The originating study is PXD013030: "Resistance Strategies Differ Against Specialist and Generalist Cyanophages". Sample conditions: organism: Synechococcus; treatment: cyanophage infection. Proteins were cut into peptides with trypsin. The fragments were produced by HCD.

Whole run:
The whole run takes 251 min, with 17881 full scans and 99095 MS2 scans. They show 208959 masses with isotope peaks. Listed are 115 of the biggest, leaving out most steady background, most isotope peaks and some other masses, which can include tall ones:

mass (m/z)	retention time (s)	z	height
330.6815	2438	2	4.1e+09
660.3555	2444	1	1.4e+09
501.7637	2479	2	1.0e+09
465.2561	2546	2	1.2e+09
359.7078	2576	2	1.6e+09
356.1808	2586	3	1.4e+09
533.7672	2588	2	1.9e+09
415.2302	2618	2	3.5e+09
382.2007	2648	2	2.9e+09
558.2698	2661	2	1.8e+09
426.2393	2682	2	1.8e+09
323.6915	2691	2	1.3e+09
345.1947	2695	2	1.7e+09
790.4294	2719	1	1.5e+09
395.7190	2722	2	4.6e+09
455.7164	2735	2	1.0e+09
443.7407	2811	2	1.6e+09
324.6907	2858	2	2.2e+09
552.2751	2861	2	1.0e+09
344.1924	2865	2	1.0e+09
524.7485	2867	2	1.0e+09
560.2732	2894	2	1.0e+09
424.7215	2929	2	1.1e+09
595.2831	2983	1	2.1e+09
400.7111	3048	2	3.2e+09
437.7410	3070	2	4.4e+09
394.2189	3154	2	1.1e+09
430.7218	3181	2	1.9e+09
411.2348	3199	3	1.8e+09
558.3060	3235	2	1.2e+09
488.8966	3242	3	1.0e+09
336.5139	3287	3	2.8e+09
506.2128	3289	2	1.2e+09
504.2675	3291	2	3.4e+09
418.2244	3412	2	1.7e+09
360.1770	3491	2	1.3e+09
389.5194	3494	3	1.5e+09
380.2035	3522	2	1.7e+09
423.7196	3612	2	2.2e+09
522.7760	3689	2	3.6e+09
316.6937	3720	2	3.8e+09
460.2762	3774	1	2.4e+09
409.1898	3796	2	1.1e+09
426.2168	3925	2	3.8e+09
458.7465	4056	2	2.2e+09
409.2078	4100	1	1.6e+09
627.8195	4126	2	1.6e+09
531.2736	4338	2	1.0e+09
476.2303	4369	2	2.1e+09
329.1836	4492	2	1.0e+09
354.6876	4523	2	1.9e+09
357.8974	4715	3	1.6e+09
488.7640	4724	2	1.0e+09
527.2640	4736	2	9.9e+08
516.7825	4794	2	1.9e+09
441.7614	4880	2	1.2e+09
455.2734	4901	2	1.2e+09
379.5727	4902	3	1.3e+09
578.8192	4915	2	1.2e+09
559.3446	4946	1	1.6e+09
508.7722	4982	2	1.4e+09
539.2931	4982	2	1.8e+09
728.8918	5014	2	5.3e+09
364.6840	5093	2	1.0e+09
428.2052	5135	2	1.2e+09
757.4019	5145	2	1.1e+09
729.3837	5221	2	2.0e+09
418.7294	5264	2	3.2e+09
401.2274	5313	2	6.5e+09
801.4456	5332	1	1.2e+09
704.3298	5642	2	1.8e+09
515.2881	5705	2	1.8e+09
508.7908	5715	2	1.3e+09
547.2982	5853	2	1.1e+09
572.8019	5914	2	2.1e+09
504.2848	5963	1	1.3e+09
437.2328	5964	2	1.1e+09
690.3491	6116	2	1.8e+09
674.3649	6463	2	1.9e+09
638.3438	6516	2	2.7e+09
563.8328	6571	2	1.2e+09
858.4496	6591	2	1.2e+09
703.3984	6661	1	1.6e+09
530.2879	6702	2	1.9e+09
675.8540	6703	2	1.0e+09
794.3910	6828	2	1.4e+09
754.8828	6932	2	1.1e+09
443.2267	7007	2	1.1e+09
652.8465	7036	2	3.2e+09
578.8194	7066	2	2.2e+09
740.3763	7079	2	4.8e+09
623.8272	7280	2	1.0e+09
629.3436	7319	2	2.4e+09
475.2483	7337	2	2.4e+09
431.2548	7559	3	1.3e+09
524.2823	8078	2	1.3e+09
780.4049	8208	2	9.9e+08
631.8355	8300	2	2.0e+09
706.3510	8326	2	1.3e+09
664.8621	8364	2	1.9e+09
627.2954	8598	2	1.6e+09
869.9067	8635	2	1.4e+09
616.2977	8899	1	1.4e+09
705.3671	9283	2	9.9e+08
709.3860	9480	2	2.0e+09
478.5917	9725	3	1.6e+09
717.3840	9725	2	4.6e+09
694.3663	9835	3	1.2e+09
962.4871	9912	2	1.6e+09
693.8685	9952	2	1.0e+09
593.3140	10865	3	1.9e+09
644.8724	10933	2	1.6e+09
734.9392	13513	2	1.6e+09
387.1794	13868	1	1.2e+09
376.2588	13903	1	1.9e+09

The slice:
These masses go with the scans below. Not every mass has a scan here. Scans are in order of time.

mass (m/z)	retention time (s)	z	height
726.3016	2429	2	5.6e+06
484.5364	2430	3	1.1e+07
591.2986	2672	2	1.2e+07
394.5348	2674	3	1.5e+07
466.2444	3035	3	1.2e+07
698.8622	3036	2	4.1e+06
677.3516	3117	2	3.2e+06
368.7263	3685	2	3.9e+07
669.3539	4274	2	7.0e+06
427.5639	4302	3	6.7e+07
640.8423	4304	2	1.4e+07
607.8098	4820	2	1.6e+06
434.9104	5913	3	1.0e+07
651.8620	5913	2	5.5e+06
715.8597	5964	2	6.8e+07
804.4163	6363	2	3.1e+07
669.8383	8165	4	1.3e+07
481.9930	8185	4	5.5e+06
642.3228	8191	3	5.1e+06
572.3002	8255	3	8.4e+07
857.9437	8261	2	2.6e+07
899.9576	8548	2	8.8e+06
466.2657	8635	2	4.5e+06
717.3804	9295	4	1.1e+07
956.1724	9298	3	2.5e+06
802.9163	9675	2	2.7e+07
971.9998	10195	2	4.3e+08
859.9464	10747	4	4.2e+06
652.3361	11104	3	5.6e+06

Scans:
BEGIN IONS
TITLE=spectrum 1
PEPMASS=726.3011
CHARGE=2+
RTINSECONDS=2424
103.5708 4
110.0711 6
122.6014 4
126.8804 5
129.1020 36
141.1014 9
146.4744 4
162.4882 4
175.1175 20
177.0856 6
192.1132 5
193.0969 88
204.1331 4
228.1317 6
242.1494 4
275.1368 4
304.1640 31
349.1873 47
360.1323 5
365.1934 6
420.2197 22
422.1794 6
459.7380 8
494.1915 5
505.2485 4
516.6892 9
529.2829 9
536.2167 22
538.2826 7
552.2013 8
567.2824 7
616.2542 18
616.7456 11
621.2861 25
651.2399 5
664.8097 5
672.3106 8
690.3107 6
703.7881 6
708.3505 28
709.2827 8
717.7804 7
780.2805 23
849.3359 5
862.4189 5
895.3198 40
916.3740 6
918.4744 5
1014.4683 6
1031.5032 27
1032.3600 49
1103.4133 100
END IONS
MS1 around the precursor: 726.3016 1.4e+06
Assignments:
* 110.0711 = H immonium
* 175.1175 = y1
* 193.0969 = a1
* 349.1873 = b2
* 420.2197 = b3
* 422.1794 = y3
* 516.6892 = y8++
* 536.2167 = y4
* 552.2013 = y9++
* 616.2542 = y10++
* 651.2399 = y5
* 672.3106 = b5
* 717.7804 = parent-NH3++
* 780.2805 = y6
* 895.3198 = y7
* 916.3740 = b7
* 1032.3600 = y8
* 1103.4133 = y9
Proposed peptides:
#1 [Carbamidomethyl]-YKAHDEDNSC[Carbamidomethyl]R	high, 90%

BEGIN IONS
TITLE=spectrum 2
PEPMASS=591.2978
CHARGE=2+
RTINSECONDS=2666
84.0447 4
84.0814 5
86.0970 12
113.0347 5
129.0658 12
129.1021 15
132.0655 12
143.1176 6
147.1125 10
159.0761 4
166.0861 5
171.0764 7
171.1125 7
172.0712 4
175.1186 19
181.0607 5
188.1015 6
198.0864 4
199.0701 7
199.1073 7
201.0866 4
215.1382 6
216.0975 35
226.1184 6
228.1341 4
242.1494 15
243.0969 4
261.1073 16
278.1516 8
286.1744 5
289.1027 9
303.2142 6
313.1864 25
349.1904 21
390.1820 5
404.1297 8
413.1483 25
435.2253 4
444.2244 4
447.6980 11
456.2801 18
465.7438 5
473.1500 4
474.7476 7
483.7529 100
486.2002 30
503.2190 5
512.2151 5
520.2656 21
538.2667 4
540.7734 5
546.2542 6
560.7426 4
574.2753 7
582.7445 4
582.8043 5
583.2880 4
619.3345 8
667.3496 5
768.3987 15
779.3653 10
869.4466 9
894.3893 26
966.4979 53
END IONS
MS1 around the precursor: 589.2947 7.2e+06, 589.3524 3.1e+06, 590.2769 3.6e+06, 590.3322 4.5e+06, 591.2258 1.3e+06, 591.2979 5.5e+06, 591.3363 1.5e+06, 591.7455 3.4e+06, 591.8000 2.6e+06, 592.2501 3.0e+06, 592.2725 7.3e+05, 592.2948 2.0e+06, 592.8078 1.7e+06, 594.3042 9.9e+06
Assignments:
* 84.0814 = K-NH3 immonium
* 175.1186 = y1
* 188.1015 = a2
* 198.0864 = b2-H2O
* 199.0701 = b2-NH3
* 216.0975 = b2
* 303.2142 = y2
* 435.2253 = y7++
* 474.7476 = y8-H2O++
* 483.7529 = y8++
* 540.7734 = y9++
* 667.3496 = y5
* 768.3987 = y6
* 869.4466 = y7
* 966.4979 = y8
Proposed peptides:
#1 TNPTTNSYKR	very high, 99%

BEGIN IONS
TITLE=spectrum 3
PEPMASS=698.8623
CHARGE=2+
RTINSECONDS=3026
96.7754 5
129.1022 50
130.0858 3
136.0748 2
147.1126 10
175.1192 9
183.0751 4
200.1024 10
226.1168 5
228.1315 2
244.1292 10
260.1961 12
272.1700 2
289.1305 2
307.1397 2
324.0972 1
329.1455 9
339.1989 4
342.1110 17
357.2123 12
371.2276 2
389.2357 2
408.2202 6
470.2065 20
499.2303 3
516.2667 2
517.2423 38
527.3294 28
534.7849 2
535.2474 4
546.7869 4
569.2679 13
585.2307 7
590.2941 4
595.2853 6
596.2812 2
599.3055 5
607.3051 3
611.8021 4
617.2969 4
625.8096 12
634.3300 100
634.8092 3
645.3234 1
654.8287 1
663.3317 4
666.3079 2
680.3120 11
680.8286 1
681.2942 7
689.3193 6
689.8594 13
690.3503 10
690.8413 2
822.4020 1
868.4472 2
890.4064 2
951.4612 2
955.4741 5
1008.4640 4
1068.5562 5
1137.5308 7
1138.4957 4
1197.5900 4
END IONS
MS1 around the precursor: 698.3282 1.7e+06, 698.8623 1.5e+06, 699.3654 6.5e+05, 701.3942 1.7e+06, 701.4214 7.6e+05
Assignments:
* 129.1022 = y1-H2O
* 130.0858 = y1-NH3
* 147.1126 = y1
* 183.0751 = b2-NH3
* 200.1024 = b2
* 260.1961 = y2
* 329.1455 = b3
* 371.2276 = y3-H2O
* 389.2357 = y3
* 534.7849 = y9++
* 569.2679 = b10++
* 599.3055 = y10++
* 617.2969 = b11-NH3++
* 625.8096 = b11++
* 654.8287 = y11-NH3++
* 663.3317 = y11++
* 666.3079 = b6
* 689.8594 = parent-H2O++
* 690.3503 = parent-NH3++
* 868.4472 = y7
* 1137.5308 = b10
Proposed peptides:
#1 AQELSHRGEELK	very high, 99%

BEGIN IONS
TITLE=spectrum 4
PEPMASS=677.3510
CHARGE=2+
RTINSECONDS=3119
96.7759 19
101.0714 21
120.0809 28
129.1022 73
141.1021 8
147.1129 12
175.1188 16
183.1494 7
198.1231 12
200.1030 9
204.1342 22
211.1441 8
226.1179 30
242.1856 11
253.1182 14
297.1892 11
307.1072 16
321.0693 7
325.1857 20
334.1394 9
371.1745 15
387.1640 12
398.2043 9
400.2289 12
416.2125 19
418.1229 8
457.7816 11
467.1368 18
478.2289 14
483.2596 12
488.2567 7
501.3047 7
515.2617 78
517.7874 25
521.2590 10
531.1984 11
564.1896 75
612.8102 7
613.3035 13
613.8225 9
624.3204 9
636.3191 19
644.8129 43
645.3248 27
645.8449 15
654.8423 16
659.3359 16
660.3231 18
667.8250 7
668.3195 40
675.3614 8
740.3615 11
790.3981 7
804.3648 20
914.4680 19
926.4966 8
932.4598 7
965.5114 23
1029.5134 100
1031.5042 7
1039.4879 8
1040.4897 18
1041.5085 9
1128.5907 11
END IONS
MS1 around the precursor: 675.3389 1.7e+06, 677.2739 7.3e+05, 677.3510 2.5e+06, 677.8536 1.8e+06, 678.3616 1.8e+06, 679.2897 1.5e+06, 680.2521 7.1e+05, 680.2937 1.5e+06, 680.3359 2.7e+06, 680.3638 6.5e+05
Assignments:
* 101.0714 = a1
* 175.1188 = y1
* 198.1231 = a2
* 226.1179 = b2
* 297.1892 = a3
* 325.1857 = b3
* 400.2289 = y4
* 483.2596 = y10-CH4SO++
* 515.2617 = y10++
* 675.3614 = y6
* 790.3981 = y7
* 932.4598 = y9
* 965.5114 = y10-CH4SO
* 1029.5134 = y10
* 1128.5907 = y11
Proposed peptides:
#1 [Carbamidomethyl]-APVPAADM[Oxidation]KPGAR	moderate, 65%

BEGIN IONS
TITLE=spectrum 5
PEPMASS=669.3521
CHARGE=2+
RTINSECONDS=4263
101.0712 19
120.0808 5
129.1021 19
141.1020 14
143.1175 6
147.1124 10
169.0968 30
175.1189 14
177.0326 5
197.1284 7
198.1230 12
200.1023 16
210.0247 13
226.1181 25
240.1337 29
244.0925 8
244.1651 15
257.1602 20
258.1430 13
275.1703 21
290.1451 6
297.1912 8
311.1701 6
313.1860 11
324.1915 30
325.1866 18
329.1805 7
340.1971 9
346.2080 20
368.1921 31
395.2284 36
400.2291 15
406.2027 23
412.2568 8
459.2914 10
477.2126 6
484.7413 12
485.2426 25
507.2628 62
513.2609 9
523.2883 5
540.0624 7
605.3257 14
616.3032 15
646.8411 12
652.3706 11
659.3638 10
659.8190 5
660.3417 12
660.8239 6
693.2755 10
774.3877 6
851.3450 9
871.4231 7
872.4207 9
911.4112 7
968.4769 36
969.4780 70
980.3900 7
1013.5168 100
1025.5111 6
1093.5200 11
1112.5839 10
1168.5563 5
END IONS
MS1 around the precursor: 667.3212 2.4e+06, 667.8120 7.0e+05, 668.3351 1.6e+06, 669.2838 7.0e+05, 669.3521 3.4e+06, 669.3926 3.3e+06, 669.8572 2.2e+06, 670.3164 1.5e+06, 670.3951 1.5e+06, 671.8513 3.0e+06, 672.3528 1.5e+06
Assignments:
* 101.0712 = a1
* 175.1189 = y1
* 198.1230 = a2
* 226.1181 = b2
* 240.1337 = PAA internal
* 297.1912 = a3
* 325.1866 = b3
* 400.2291 = y4
* 507.2628 = y10++
* 605.3257 = y12++
* 659.3638 = y6
* 660.3417 = parent-H2O++
* 774.3877 = y7
* 1013.5168 = y10
* 1112.5839 = y11
Proposed peptides:
#1 [Carbamidomethyl]-APVPAADMKPGAR	moderate, 80%

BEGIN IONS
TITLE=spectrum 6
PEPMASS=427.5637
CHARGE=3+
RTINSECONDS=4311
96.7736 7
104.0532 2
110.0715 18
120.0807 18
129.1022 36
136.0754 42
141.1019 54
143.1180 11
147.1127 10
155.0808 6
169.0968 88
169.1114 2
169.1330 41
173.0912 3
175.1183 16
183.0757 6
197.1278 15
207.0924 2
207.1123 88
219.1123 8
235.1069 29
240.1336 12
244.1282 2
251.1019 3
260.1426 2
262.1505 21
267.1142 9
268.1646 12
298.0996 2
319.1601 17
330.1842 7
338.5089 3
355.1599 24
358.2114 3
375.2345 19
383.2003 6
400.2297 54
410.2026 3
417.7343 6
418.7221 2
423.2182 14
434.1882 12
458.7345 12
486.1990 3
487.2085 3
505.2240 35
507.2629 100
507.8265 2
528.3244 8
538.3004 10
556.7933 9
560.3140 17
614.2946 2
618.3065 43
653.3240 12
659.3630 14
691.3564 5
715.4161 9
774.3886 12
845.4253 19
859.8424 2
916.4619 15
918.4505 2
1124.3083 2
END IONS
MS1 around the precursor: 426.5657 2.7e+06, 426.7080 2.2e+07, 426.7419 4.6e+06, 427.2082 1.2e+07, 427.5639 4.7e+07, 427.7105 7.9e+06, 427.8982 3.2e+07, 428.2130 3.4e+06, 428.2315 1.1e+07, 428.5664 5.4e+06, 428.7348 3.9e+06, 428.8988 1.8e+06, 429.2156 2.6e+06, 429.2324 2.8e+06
Assignments:
* 104.0532 = M immonium
* 141.1019 = a2
* 155.0808 = PG internal
* 169.0968 = b2
* 169.1330 = PV-CO internal
* 175.1183 = y1
* 197.1278 = PV internal
* 240.1336 = PAA internal
* 260.1426 = MK internal
* 268.1646 = b3
* 330.1842 = y6++
* 338.5089 = y10+++
* 355.1599 = PAAD internal
* 383.2003 = y4-NH3
* 400.2297 = y4
* 423.2182 = y8++
* 458.7345 = y9++
* 486.1990 = PAADM internal
* 507.2629 = y10++
* 528.3244 = y5
* 556.7933 = y11++
* 614.2946 = PAADMK internal
* 659.3630 = y6
* 774.3886 = y7
* 845.4253 = y8
* 916.4619 = y9
Proposed peptides:
#1 APVPAADMKPGAR	very high, 99%

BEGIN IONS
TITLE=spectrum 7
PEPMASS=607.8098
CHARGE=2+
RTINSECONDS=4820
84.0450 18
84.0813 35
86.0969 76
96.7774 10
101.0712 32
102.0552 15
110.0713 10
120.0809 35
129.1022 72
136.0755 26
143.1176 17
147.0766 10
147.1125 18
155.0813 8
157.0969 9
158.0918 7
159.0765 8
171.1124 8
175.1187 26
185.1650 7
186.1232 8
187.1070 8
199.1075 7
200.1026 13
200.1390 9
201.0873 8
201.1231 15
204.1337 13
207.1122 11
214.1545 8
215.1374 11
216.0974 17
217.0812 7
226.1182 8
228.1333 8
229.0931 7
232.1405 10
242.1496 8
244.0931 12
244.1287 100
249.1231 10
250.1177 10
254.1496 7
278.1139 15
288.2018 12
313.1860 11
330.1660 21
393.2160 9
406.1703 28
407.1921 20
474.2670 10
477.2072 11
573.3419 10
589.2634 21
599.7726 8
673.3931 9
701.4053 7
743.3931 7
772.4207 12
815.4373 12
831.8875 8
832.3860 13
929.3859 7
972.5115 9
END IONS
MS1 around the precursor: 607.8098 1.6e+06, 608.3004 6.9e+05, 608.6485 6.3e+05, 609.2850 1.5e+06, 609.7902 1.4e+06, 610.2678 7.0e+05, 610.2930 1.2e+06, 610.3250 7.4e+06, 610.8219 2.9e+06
Assignments:
* 84.0450 = E-H2O immonium
* 86.0969 = L/I immonium
* 101.0712 = Q immonium
* 102.0552 = a1
* 158.0918 = y1-NH3
* 175.1187 = y1
* 201.0873 = b2
* 244.1287 = a3
* 288.2018 = y2
* 474.2670 = y4
* 573.3419 = y5
* 815.4373 = y7
Proposed peptides:
#1 EAAQNQVN[Deamidated]ALR	high, 85%

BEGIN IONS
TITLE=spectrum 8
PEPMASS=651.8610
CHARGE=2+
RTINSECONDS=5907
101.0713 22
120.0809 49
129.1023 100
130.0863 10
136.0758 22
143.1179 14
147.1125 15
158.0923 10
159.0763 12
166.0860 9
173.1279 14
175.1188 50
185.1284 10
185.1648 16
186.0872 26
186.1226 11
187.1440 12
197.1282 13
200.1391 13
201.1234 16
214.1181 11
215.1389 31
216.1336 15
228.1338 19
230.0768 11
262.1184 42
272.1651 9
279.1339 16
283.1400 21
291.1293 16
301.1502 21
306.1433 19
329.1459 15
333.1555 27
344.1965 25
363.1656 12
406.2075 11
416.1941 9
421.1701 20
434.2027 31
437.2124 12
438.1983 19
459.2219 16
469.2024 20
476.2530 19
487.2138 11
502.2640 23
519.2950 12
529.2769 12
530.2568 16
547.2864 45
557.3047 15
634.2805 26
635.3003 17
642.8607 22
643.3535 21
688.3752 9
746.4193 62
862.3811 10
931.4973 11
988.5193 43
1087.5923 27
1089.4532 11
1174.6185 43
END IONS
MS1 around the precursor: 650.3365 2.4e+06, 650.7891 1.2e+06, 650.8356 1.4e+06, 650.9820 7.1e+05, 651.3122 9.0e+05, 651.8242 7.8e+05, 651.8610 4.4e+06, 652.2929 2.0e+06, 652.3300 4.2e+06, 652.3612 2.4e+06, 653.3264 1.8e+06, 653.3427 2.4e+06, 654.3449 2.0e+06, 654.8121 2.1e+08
Assignments:
* 101.0713 = Q immonium
* 120.0809 = F immonium
* 158.0923 = y1-NH3
* 175.1188 = y1
* 214.1181 = VGG internal
* 216.1336 = b2
* 283.1400 = GQP internal
* 301.1502 = SVGG internal
* 437.2124 = y3
* 557.3047 = b6
* 642.8607 = parent-H2O++
* 643.3535 = parent-NH3++
* 746.4193 = y6
* 931.4973 = y8
* 988.5193 = y9
* 1087.5923 = y10
* 1174.6185 = y11
Proposed peptides:
#1 KSVGGQPIVFDR	very high, 99%

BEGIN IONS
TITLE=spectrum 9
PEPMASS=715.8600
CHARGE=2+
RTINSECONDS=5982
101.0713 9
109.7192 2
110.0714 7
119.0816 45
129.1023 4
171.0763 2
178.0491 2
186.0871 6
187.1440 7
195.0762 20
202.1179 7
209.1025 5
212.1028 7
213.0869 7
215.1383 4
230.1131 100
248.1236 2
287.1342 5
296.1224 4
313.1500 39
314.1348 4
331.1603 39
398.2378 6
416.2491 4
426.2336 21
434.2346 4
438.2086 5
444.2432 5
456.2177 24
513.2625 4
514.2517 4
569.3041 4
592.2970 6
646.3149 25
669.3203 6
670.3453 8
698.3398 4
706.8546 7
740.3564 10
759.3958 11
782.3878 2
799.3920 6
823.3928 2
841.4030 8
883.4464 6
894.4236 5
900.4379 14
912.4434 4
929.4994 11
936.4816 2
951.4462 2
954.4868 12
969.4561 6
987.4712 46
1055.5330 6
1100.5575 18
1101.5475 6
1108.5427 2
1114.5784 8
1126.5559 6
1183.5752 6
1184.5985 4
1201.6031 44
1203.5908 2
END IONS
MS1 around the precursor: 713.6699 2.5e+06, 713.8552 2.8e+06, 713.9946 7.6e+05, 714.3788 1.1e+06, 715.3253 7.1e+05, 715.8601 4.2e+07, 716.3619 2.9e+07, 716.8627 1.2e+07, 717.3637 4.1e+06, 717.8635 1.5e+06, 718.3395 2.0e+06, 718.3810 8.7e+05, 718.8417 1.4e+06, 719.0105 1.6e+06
Assignments:
* 101.0713 = Q immonium
* 110.0714 = H immonium
* 187.1440 = TI-CO internal
* 202.1179 = a2
* 209.1025 = HA internal
* 212.1028 = b2-H2O
* 213.0869 = b2-NH3
* 215.1383 = TI internal
* 230.1131 = b2
* 248.1236 = y3
* 313.1500 = b3-H2O
* 314.1348 = b3-NH3
* 331.1603 = b3
* 416.2491 = a4
* 426.2336 = b4-H2O
* 438.2086 = y5-H2O
* 444.2432 = b4
* 456.2177 = y5
* 513.2625 = b5-H2O
* 514.2517 = b5-NH3
* 569.3041 = y6
* 592.2970 = b11++
* 670.3453 = y7
* 706.8546 = parent-H2O++
* 799.3920 = y8
* 900.4379 = y9
* 969.4561 = y10-H2O
* 987.4712 = y10
* 1100.5575 = y11
* 1201.6031 = y12
Proposed peptides:
#1 TQTISTETIHATAG	very high, 99%

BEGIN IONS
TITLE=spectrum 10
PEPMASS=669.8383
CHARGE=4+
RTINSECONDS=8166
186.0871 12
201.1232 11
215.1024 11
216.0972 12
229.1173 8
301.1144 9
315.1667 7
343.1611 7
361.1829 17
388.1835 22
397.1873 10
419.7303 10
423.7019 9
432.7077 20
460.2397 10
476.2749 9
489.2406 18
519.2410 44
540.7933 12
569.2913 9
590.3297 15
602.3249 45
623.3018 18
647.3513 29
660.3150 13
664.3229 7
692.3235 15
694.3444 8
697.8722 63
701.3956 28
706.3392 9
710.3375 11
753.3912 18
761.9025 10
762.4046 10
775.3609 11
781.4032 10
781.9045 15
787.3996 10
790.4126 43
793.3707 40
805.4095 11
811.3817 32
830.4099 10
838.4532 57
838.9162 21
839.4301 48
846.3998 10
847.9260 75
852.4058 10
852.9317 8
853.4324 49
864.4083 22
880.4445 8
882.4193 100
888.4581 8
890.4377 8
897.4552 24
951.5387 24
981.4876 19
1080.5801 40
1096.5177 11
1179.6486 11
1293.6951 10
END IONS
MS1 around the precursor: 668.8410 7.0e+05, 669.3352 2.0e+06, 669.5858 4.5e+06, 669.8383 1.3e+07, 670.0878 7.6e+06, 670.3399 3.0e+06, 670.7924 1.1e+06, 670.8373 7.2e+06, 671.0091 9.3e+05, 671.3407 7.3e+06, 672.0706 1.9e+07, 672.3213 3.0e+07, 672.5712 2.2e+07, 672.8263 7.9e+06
Assignments:
* 186.0871 = GQ internal
* 201.1232 = VE-CO internal
* 215.1024 = VD internal
* 216.0972 = TN internal
* 229.1173 = VE internal
* 301.1144 = DGQ internal
* 315.1667 = TNV internal
* 343.1611 = NVE internal
* 361.1829 = y3
* 397.1873 = b7-H2O++
* 419.7303 = y7++
* 432.7077 = b8-H2O++
* 460.2397 = b4
* 476.2749 = y8++
* 489.2406 = y4
* 540.7933 = y9++
* 590.3297 = y10++
* 602.3249 = y5
* 623.3018 = b5
* 647.3513 = y11++
* 692.3235 = b6-H2O
* 697.8722 = y12++
* 701.3956 = y6
* 710.3375 = b6
* 753.3912 = y13-NH3++
* 761.9025 = y13++
* 762.4046 = y13++ isotope
* 781.4032 = y14-H2O++
* 781.9045 = y14-NH3++
* 790.4126 = y14++
* 793.3707 = b7-H2O
* 811.3817 = b7
* 838.4532 = y7
* 838.9162 = y15-H2O++
* 847.9260 = y15++
* 864.4083 = b8-H2O
* 882.4193 = b8
* 888.4581 = y16-H2O++
* 897.4552 = y16++
* 951.5387 = y8
* 981.4876 = b9
* 1080.5801 = y9
* 1096.5177 = b10
* 1179.6486 = y10
* 1293.6951 = y11
Proposed peptides:
#1 KTETYSTAVDGQTNVEIHVLQGER at M+1	very high, 99%

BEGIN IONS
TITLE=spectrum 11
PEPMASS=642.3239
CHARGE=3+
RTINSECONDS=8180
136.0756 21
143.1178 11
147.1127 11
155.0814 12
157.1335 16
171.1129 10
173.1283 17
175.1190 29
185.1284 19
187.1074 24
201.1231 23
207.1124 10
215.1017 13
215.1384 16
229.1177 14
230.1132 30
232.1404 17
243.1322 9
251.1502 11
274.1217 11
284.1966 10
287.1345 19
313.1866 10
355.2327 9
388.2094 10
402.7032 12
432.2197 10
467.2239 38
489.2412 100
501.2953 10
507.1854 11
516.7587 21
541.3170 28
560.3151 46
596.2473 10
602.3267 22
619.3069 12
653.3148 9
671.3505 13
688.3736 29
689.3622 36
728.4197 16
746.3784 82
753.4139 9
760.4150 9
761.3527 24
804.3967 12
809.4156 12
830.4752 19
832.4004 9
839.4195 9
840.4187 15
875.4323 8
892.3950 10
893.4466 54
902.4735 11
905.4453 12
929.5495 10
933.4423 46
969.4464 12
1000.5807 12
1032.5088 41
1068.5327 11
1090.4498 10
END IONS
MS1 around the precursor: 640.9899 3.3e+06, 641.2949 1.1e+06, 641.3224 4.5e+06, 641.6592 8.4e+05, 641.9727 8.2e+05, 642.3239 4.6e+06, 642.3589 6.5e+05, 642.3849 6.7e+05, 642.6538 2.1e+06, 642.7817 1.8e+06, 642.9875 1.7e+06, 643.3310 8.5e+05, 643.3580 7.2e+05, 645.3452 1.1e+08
Assignments:
* 143.1178 = LG-CO internal
* 171.1129 = LG internal
* 173.1283 = IS-CO internal
* 175.1190 = y1
* 201.1231 = IS internal
* 229.1177 = EV internal
* 232.1404 = y2
* 251.1502 = b2
* 388.2094 = b3
* 402.7032 = b7++
* 432.2197 = y4
* 467.2239 = b8++
* 489.2412 = y5
* 501.2953 = b4
* 516.7587 = b9++
* 602.3267 = y6
* 653.3148 = b12-H2O++
* 746.3784 = y8
* 804.3967 = b7
* 875.4323 = y9-H2O
* 893.4466 = y9
* 905.4453 = a8
* 933.4423 = b8
* 1032.5088 = b9
Proposed peptides:
#1 LHHISTDEVFGSLGAEGR	very high, 99%

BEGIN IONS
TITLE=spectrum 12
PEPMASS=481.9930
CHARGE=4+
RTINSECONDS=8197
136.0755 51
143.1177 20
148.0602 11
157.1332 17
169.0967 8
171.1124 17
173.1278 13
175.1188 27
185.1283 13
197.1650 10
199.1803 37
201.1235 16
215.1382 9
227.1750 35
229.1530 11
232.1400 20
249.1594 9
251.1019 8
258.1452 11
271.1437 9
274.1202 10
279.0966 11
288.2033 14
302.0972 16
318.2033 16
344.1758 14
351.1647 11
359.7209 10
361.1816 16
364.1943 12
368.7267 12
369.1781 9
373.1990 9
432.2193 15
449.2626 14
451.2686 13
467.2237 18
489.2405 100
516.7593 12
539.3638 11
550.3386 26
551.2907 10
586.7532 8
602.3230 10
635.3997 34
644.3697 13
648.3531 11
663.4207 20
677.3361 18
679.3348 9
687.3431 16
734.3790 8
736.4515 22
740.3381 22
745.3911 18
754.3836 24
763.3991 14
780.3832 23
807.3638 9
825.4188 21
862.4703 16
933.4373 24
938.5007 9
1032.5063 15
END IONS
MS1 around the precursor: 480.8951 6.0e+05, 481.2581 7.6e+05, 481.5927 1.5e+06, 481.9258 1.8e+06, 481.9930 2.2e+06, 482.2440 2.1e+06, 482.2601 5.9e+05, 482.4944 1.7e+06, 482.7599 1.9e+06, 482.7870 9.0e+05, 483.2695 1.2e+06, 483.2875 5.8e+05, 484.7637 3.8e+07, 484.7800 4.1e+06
Same neutral mass as scan 11, at another charge and at about the same time. Shared peaks include that scan's b8++, b9, b9++, y1, y2, y4, y5 and y6.
Assignments:
* 175.1188 = y1
* 232.1400 = y2
* 258.1452 = GSL internal
* 361.1816 = y3
* 432.2193 = y4
* 467.2237 = b8++
* 489.2405 = y5
* 516.7593 = b9++
* 602.3230 = y6
* 933.4373 = b8
* 1032.5063 = b9
Proposed peptides:
#1 LHHISTDEVFGSLGAEGR	high, 90%

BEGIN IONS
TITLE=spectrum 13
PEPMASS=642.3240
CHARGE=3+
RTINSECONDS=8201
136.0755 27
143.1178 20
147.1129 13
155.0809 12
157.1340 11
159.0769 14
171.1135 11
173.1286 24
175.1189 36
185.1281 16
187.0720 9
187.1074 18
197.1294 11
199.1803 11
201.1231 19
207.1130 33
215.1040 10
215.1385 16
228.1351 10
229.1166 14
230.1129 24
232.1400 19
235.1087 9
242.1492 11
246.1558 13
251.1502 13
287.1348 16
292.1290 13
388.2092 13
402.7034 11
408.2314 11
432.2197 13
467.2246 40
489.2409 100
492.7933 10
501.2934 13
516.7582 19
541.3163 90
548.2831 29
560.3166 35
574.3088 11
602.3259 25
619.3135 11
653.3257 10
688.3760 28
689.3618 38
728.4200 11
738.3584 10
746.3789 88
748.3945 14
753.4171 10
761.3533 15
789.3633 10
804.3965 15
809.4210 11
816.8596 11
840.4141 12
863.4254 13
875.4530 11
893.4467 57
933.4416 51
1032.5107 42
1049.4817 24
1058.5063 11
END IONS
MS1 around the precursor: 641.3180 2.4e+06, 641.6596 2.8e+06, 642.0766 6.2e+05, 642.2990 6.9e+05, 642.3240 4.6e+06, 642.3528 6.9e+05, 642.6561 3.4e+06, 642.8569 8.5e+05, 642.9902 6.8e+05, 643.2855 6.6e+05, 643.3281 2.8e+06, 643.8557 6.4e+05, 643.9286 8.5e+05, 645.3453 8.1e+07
The same precursor as scan 11 and at about the same time. Recurring here: scan 11's b9++, y1, y2, y4, y5, y6, y8 and y9.
Assignments:
* 143.1178 = LG-CO internal
* 159.0769 = EG-CO internal
* 171.1135 = LG internal
* 173.1286 = IS-CO internal
* 175.1189 = y1
* 187.0720 = EG internal
* 201.1231 = IS internal
* 229.1166 = EV internal
* 232.1400 = y2
* 242.1492 = LGA internal
* 251.1502 = b2
* 292.1290 = FGS internal
* 388.2092 = b3
* 402.7034 = b7++
* 432.2197 = y4
* 467.2246 = b8++
* 489.2409 = y5
* 501.2934 = b4
* 516.7582 = b9++
* 602.3259 = y6
* 746.3789 = y8
* 804.3965 = b7
* 893.4467 = y9
* 933.4416 = b8
* 1032.5107 = b9
Proposed peptides:
#1 LHHISTDEVFGSLGAEGR	very high, 99%

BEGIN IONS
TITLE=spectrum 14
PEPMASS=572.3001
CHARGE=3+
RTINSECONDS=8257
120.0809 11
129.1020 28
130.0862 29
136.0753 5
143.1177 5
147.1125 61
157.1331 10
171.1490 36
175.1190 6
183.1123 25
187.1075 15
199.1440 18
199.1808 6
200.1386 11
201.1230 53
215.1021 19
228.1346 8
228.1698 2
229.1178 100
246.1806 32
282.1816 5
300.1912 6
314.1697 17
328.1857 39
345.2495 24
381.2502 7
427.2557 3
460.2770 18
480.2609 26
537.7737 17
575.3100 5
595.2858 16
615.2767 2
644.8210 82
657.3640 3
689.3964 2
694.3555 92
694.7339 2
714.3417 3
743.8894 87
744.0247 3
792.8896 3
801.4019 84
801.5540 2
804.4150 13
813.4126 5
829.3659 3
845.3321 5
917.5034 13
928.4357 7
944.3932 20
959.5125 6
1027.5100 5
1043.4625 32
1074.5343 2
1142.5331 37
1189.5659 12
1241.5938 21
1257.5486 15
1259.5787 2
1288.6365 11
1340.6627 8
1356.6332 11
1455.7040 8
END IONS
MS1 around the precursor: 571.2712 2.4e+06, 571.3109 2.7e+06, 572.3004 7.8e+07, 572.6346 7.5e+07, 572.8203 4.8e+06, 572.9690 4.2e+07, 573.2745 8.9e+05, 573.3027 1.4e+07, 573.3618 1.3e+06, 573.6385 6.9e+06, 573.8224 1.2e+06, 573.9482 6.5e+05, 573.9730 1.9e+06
Assignments:
* 129.1020 = y1-H2O
* 130.0862 = y1-NH3
* 147.1125 = y1
* 171.1490 = VV-CO internal
* 187.1075 = DV-CO internal
* 199.1440 = VV internal
* 201.1230 = a2
* 215.1021 = DV internal
* 228.1698 = y2-H2O
* 229.1178 = b2
* 246.1806 = y2
* 300.1912 = a3
* 314.1697 = DVV internal
* 328.1857 = b3
* 345.2495 = y3
* 427.2557 = b4
* 460.2770 = y4
* 480.2609 = y8++
* 537.7737 = y9++
* 595.2858 = y10++
* 644.8210 = y11++
* 694.3555 = y12++
* 743.8894 = y13++
* 792.8896 = y14-NH3++
* 801.4019 = y14++
* 959.5125 = y8
* 1074.5343 = y9
* 1189.5659 = y10
* 1288.6365 = y11
Proposed peptides:
#1 IDVVVDDERVDDVVK	very high, 99%

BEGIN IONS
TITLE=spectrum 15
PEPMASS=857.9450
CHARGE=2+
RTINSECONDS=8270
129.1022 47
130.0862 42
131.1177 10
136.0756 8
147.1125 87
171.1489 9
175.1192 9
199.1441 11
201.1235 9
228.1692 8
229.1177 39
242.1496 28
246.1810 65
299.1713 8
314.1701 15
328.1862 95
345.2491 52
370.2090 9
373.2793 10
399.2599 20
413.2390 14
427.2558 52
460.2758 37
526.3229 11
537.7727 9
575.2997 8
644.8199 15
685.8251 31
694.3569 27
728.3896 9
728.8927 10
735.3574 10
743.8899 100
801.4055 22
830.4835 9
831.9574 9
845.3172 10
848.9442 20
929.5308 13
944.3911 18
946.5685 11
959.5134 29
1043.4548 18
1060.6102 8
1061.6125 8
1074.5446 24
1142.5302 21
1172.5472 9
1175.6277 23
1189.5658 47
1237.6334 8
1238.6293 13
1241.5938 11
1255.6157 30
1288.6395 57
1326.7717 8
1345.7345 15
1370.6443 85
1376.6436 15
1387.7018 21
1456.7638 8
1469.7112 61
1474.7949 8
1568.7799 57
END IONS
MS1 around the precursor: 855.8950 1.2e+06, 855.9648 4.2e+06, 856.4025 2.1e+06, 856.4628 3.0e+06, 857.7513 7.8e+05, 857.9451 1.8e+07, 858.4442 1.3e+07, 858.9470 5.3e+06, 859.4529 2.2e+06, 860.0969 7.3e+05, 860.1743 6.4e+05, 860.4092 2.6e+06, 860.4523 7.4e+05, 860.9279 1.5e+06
Same neutral mass as scan 14, in a different charge state and at about the same time. Shared peaks include that scan's y9, y9++, y10, y11, y11++, y12++, y13++ and y14++.
Assignments:
* 129.1022 = y1-H2O
* 130.0862 = y1-NH3
* 147.1125 = y1
* 171.1489 = VV-CO internal
* 199.1441 = VV internal
* 201.1235 = a2
* 228.1692 = y2-H2O
* 229.1177 = b2
* 246.1810 = y2
* 314.1701 = DVV internal
* 328.1862 = b3
* 345.2491 = y3
* 399.2599 = a4
* 413.2390 = DVVV internal
* 427.2558 = b4
* 460.2758 = y4
* 526.3229 = b5
* 537.7727 = y9++
* 575.2997 = y5
* 644.8199 = y11++
* 685.8251 = b12++
* 694.3569 = y12++
* 735.3574 = b13++
* 743.8899 = y13++
* 801.4055 = y14++
* 848.9442 = parent-H2O++
* 959.5134 = y8
* 1074.5446 = y9
* 1172.5472 = y10-NH3
* 1189.5658 = y10
* 1255.6157 = b11
* 1288.6395 = y11
* 1370.6443 = b12
* 1387.7018 = y12
* 1469.7112 = b13
* 1568.7799 = b14
Proposed peptides:
#1 IDVVVDDERVDDVVK	very high, 99%
Likely co-fragmented peptide: LQQGIDNSTANSILIK/2 at m/z 857.98, with b2 242.1496, b3 370.2090, y3 373.2793, y11 1175.6277, y13 1345.7345

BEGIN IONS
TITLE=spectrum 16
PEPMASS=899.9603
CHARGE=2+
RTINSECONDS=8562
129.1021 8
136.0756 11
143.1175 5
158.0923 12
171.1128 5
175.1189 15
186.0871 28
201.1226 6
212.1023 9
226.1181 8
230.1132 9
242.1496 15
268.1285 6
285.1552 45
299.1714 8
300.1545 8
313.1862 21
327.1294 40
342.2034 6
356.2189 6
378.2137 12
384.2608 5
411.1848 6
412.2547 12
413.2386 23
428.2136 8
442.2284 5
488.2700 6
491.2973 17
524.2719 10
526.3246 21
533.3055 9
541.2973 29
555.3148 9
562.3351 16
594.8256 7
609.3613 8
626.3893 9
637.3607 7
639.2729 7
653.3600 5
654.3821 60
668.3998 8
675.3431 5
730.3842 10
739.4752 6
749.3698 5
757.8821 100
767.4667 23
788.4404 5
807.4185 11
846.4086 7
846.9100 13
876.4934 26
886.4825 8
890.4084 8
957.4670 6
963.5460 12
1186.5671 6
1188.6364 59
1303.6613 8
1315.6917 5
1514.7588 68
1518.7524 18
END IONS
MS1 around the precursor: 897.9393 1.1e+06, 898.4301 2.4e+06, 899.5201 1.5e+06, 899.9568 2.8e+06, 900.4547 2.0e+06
Assignments:
* 143.1175 = AV-CO internal
* 158.0923 = a2
* 171.1128 = AV internal
* 175.1189 = y1
* 186.0871 = b2
* 201.1226 = VT internal
* 212.1023 = PN internal
* 226.1181 = PQ internal
* 268.1285 = b3-NH3
* 285.1552 = b3
* 327.1294 = PND internal
* 533.3055 = y5
* 594.8256 = y11++
* 639.2729 = PNDPQS internal
* 749.3698 = y14-NH3++
* 757.8821 = y14++
* 807.4185 = y15++
* 876.4934 = y8
* 1188.6364 = y11
* 1303.6613 = y12
* 1514.7588 = y14
Proposed peptides:
#1 NAVPNDPQSPFVTSGLR	high, 90%

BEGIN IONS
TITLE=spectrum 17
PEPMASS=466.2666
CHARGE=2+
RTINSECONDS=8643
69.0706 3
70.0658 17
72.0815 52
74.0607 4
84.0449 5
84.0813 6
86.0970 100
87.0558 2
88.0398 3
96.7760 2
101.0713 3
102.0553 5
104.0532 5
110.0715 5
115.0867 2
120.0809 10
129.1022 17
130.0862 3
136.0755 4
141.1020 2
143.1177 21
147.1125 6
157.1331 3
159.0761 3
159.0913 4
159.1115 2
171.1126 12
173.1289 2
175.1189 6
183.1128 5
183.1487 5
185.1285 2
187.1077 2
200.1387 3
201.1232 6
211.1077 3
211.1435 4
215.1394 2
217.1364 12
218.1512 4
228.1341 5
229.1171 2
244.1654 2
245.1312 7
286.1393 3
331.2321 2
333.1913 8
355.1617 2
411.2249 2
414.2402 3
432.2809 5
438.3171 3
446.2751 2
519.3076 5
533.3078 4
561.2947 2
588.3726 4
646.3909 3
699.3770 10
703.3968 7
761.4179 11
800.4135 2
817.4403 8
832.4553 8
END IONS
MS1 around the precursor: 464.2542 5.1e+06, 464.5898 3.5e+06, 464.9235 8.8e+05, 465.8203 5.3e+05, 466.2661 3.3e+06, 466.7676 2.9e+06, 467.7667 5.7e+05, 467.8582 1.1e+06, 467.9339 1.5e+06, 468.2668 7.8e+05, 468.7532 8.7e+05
Assignments:
* 72.0815 = V immonium
* 84.0813 = K-NH3 immonium
* 86.0970 = L/I immonium
* 88.0398 = D immonium
* 129.1022 = y1-H2O
* 130.0862 = y1-NH3
* 143.1177 = a2
* 147.1125 = y1
* 159.0913 = W immonium
* 171.1126 = b2
* 173.1289 = IS-CO internal
* 183.1128 = IS-H2O internal
* 201.1232 = IS internal
* 229.1171 = DI internal
* 286.1393 = b3
* 333.1913 = y2
* 446.2751 = y3
* 533.3078 = y4
* 646.3909 = y5
* 761.4179 = y6
* 832.4553 = y7
Proposed peptides:
#1 VADISLWK	very high, 99%

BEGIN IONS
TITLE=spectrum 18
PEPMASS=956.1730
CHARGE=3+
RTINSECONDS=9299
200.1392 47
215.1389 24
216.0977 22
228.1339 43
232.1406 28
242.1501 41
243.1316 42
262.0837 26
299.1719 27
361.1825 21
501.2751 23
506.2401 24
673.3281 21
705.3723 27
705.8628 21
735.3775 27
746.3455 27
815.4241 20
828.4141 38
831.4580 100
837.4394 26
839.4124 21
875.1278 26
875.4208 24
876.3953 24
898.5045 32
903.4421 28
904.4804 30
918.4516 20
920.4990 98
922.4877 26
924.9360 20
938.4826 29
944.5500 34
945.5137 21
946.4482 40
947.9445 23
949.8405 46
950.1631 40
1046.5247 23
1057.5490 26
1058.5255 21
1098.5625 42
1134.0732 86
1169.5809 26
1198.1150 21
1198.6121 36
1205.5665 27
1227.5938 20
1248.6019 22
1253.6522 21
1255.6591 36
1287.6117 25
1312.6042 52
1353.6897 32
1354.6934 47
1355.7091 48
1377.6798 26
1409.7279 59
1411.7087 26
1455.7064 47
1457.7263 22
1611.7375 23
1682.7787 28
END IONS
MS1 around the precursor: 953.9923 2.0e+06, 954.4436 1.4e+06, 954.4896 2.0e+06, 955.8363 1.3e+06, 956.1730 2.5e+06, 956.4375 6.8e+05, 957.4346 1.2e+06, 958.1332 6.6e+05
Assignments:
* 200.1392 = y2-H2O
* 215.1389 = a2
* 243.1316 = b2
* 506.2401 = y5
* 904.4804 = b16++
* 949.8405 = parent-NH3+++
* 1057.5490 = y10
* 1098.5625 = y20++
* 1134.0732 = y21++
* 1198.1150 = y22++
* 1198.6121 = y22++ isotope
Proposed peptides:
#1 LEINKAEETIRPLANDQNPLVC[Carbamidomethyl]GAAK at M+2	low, 60%

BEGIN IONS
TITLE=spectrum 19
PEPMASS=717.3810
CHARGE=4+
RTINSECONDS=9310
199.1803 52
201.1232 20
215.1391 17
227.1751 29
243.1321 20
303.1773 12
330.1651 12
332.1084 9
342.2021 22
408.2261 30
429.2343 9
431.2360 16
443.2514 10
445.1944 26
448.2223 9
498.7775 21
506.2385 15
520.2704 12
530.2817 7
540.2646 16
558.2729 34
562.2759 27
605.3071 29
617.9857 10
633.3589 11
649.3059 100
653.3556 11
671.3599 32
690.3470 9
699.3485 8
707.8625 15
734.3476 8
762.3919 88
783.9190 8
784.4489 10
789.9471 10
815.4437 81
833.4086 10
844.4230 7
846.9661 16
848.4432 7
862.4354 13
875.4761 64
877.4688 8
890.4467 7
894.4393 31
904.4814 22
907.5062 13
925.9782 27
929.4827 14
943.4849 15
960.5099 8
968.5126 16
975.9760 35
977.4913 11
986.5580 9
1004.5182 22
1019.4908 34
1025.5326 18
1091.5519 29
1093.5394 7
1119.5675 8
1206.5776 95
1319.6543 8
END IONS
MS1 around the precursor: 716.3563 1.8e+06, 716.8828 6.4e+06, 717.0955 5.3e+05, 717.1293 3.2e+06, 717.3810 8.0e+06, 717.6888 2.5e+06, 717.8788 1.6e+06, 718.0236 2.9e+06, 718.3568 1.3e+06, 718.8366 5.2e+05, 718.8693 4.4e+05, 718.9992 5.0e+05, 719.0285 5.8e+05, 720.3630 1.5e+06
Assignments:
* 201.1232 = y2-NH3
* 215.1391 = a2
* 243.1321 = b2
* 408.2261 = y8++
* 506.2385 = y5
* 605.3071 = y6
* 789.9471 = b14++
* 815.4437 = y8
* 846.9661 = b15++
* 904.4814 = b16++
* 929.4827 = y9
* 960.5099 = y18-H2O++
* 968.5126 = b17++
* 1025.5326 = b18++
Proposed peptides:
#1 LEINKAEETIRPLANDQNPLVC[Carbamidomethyl]GAAK at M+2	high, 90%

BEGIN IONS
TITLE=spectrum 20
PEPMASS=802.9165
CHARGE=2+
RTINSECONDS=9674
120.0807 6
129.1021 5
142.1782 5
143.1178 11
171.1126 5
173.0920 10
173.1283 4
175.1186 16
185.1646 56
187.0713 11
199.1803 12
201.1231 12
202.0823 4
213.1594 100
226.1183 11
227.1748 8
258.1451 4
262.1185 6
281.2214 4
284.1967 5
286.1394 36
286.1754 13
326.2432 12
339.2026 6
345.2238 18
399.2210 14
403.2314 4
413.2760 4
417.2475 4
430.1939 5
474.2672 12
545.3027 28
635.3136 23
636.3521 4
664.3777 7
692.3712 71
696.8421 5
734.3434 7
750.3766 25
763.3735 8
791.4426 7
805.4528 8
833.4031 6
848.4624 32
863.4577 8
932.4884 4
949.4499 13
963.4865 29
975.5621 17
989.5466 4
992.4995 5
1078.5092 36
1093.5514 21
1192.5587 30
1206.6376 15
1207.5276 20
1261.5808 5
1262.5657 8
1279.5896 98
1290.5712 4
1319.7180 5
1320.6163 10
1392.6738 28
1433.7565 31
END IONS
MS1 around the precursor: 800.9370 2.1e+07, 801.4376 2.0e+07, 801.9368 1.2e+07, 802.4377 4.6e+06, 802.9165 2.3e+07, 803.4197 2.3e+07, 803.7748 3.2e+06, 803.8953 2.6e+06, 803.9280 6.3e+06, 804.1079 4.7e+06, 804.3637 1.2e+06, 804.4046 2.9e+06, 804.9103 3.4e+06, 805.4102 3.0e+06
Assignments:
* 120.0807 = F immonium
* 143.1178 = GI-CO internal
* 171.1126 = GI internal
* 173.1283 = IS-CO internal
* 175.1186 = y1
* 185.1646 = a2
* 187.0713 = EG internal
* 199.1803 = LI-CO internal
* 201.1231 = IS internal
* 202.0823 = SN internal
* 213.1594 = b2
* 227.1748 = LI internal
* 326.2432 = b3
* 345.2238 = y3
* 413.2760 = b4
* 430.1939 = ISND internal
* 474.2672 = y4
* 545.3027 = y5
* 692.3712 = y6
* 696.8421 = y13++
* 791.4426 = y7
* 848.4624 = y8
* 963.4865 = y9
* 1078.5092 = y10
* 1192.5587 = y11
* 1261.5808 = y12-H2O
* 1262.5657 = y12-NH3
* 1279.5896 = y12
* 1392.6738 = y13
Proposed peptides:
#1 VLISNDDGVFAEGIR	very high, 99%

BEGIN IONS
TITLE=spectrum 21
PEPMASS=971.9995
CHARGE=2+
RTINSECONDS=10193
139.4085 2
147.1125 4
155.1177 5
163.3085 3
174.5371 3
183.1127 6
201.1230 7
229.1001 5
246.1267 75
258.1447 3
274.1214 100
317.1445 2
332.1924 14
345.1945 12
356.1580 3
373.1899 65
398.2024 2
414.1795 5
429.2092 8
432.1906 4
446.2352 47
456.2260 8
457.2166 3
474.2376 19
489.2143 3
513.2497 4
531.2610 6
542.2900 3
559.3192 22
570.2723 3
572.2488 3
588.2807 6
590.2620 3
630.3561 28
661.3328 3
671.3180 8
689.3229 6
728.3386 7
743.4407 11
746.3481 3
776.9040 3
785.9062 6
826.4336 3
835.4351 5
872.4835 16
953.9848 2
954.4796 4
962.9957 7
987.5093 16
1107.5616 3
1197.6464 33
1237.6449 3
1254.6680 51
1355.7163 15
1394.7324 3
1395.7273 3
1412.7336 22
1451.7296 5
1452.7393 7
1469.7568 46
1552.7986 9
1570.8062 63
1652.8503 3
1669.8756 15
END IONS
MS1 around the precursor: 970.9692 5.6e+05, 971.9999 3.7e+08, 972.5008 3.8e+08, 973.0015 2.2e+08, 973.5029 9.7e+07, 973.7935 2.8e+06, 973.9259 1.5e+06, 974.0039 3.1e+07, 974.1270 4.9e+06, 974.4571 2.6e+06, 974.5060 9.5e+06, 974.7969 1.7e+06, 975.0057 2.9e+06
Assignments: nothing assigned
Proposed peptides: none found

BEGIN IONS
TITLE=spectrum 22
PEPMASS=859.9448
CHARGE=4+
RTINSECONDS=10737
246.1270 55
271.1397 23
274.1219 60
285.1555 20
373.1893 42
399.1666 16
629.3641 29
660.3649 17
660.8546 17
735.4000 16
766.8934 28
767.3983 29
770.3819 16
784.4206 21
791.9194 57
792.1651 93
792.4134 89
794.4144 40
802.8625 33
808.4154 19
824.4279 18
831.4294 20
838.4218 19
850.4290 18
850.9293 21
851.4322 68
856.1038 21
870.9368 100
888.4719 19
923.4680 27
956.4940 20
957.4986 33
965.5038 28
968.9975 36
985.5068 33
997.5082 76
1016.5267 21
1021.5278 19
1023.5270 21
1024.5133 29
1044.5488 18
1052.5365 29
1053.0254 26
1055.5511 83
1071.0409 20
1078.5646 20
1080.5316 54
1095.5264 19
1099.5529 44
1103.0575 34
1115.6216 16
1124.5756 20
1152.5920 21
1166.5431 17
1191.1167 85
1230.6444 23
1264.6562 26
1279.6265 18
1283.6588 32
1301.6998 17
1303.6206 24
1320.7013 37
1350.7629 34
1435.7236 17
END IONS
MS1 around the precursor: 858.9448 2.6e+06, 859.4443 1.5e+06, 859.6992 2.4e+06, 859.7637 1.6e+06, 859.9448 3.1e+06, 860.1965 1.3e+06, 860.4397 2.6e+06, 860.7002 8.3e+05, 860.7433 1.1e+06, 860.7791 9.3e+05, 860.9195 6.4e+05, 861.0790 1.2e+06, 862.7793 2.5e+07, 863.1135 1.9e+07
Assignments:
* 271.1397 = b3
* 629.3641 = y11++
* 660.3649 = y6
* 735.4000 = y13++
* 791.9194 = y29++++
* 792.1651 = y29++++ isotope
* 792.4134 = y29++++ 2nd isotope
* 794.4144 = y21+++
* 856.1038 = y23+++
* 888.4719 = y8
* 956.4940 = y26+++
* 985.5068 = y27+++
* 1016.5267 = y9
* 1021.5278 = y18++
* 1055.5511 = y29+++
* 1080.5316 = b21-H2O++
* 1191.1167 = y21++
* 1283.6588 = y23++
* 1435.7236 = b27-H2O++
Proposed peptides:
#1 GNVPLSTSLGQPELEGEEKPDLKQEVLDVASR at M+2	low, 50%
#2 GN[Deamidated]VPLSTSLGQPELEGEEKPDLKQEVLDVASR at M+1	very low, 25%
#3 GNVPLSTSLGQ[Deamidated]PELEGEEKPDLKQEVLDVASR at M+1	very low, 15%

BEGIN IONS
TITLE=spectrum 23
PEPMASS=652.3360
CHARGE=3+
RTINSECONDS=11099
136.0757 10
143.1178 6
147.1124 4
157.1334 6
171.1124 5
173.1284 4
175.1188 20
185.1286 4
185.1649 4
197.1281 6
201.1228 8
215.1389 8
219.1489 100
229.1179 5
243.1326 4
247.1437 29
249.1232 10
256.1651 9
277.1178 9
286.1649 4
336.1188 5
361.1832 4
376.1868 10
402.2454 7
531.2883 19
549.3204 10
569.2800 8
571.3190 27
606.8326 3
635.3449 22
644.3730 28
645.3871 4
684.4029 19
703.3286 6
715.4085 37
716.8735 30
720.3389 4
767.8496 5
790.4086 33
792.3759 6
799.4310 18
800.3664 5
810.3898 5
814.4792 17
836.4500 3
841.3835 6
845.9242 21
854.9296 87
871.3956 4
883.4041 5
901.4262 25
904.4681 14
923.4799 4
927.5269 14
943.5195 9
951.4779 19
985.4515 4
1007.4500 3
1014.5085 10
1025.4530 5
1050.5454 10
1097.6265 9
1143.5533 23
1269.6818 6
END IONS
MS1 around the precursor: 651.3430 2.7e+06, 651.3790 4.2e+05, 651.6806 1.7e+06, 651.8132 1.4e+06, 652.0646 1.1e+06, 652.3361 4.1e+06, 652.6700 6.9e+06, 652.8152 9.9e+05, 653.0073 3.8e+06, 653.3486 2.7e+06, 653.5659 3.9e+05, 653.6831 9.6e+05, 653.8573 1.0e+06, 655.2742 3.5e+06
Assignments:
* 136.0757 = Y immonium
* 143.1178 = GL-CO internal
* 157.1334 = LA-CO internal
* 171.1124 = GL internal
* 175.1188 = y1
* 185.1286 = LA internal
* 201.1228 = VE-CO internal
* 219.1489 = a2
* 229.1179 = VE internal
* 247.1437 = b2
* 249.1232 = EF-CO internal
* 277.1178 = EF internal
* 286.1649 = y5++
* 336.1188 = YGD internal
* 361.1832 = y3
* 376.1868 = b3
* 549.3204 = y10++
* 571.3190 = y5
* 606.8326 = y11++
* 635.3449 = y12++
* 684.4029 = y6
* 716.8735 = y13++
* 790.4086 = y14++
* 799.4310 = y7
* 845.9242 = y15-H2O++
* 854.9296 = y15++
* 904.4681 = y16++
* 927.5269 = y8
* 1097.6265 = y10
* 1269.6818 = y12
Proposed peptides:
#1 FVEFYGDGLKDLPLADR	very high, 99%

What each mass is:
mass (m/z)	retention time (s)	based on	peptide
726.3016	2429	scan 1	[Carbamidomethyl]-YKAHDEDNSC[Carbamidomethyl]R
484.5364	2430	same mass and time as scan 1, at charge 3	[Carbamidomethyl]-YKAHDEDNSC[Carbamidomethyl]R
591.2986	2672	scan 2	TNPTTNSYKR
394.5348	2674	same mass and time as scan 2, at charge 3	TNPTTNSYKR
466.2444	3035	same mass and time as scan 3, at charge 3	AQELSHRGEELK
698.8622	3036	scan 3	AQELSHRGEELK
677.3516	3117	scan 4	[Carbamidomethyl]-APVPAADM[Oxidation]KPGAR (uncertain)
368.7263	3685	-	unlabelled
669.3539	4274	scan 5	[Carbamidomethyl]-APVPAADMKPGAR (uncertain)
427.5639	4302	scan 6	APVPAADMKPGAR
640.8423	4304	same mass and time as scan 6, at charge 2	APVPAADMKPGAR
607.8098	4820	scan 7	EAAQNQVN[Deamidated]ALR
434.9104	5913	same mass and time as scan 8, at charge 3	KSVGGQPIVFDR
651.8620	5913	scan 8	KSVGGQPIVFDR
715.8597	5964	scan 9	TQTISTETIHATAG
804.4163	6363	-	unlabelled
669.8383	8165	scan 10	KTETYSTAVDGQTNVEIHVLQGER at M+1
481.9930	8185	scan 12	LHHISTDEVFGSLGAEGR
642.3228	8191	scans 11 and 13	LHHISTDEVFGSLGAEGR
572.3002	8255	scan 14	IDVVVDDERVDDVVK
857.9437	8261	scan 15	IDVVVDDERVDDVVK
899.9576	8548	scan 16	NAVPNDPQSPFVTSGLR
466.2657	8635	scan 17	VADISLWK
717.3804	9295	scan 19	LEINKAEETIRPLANDQNPLVC[Carbamidomethyl]GAAK at M+2
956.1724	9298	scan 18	LEINKAEETIRPLANDQNPLVC[Carbamidomethyl]GAAK at M+2 (uncertain)
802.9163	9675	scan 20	VLISNDDGVFAEGIR
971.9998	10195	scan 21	unlabelled
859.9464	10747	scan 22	GNVPLSTSLGQPELEGEEKPDLKQEVLDVASR at M+2 (uncertain)
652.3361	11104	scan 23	FVEFYGDGLKDLPLADR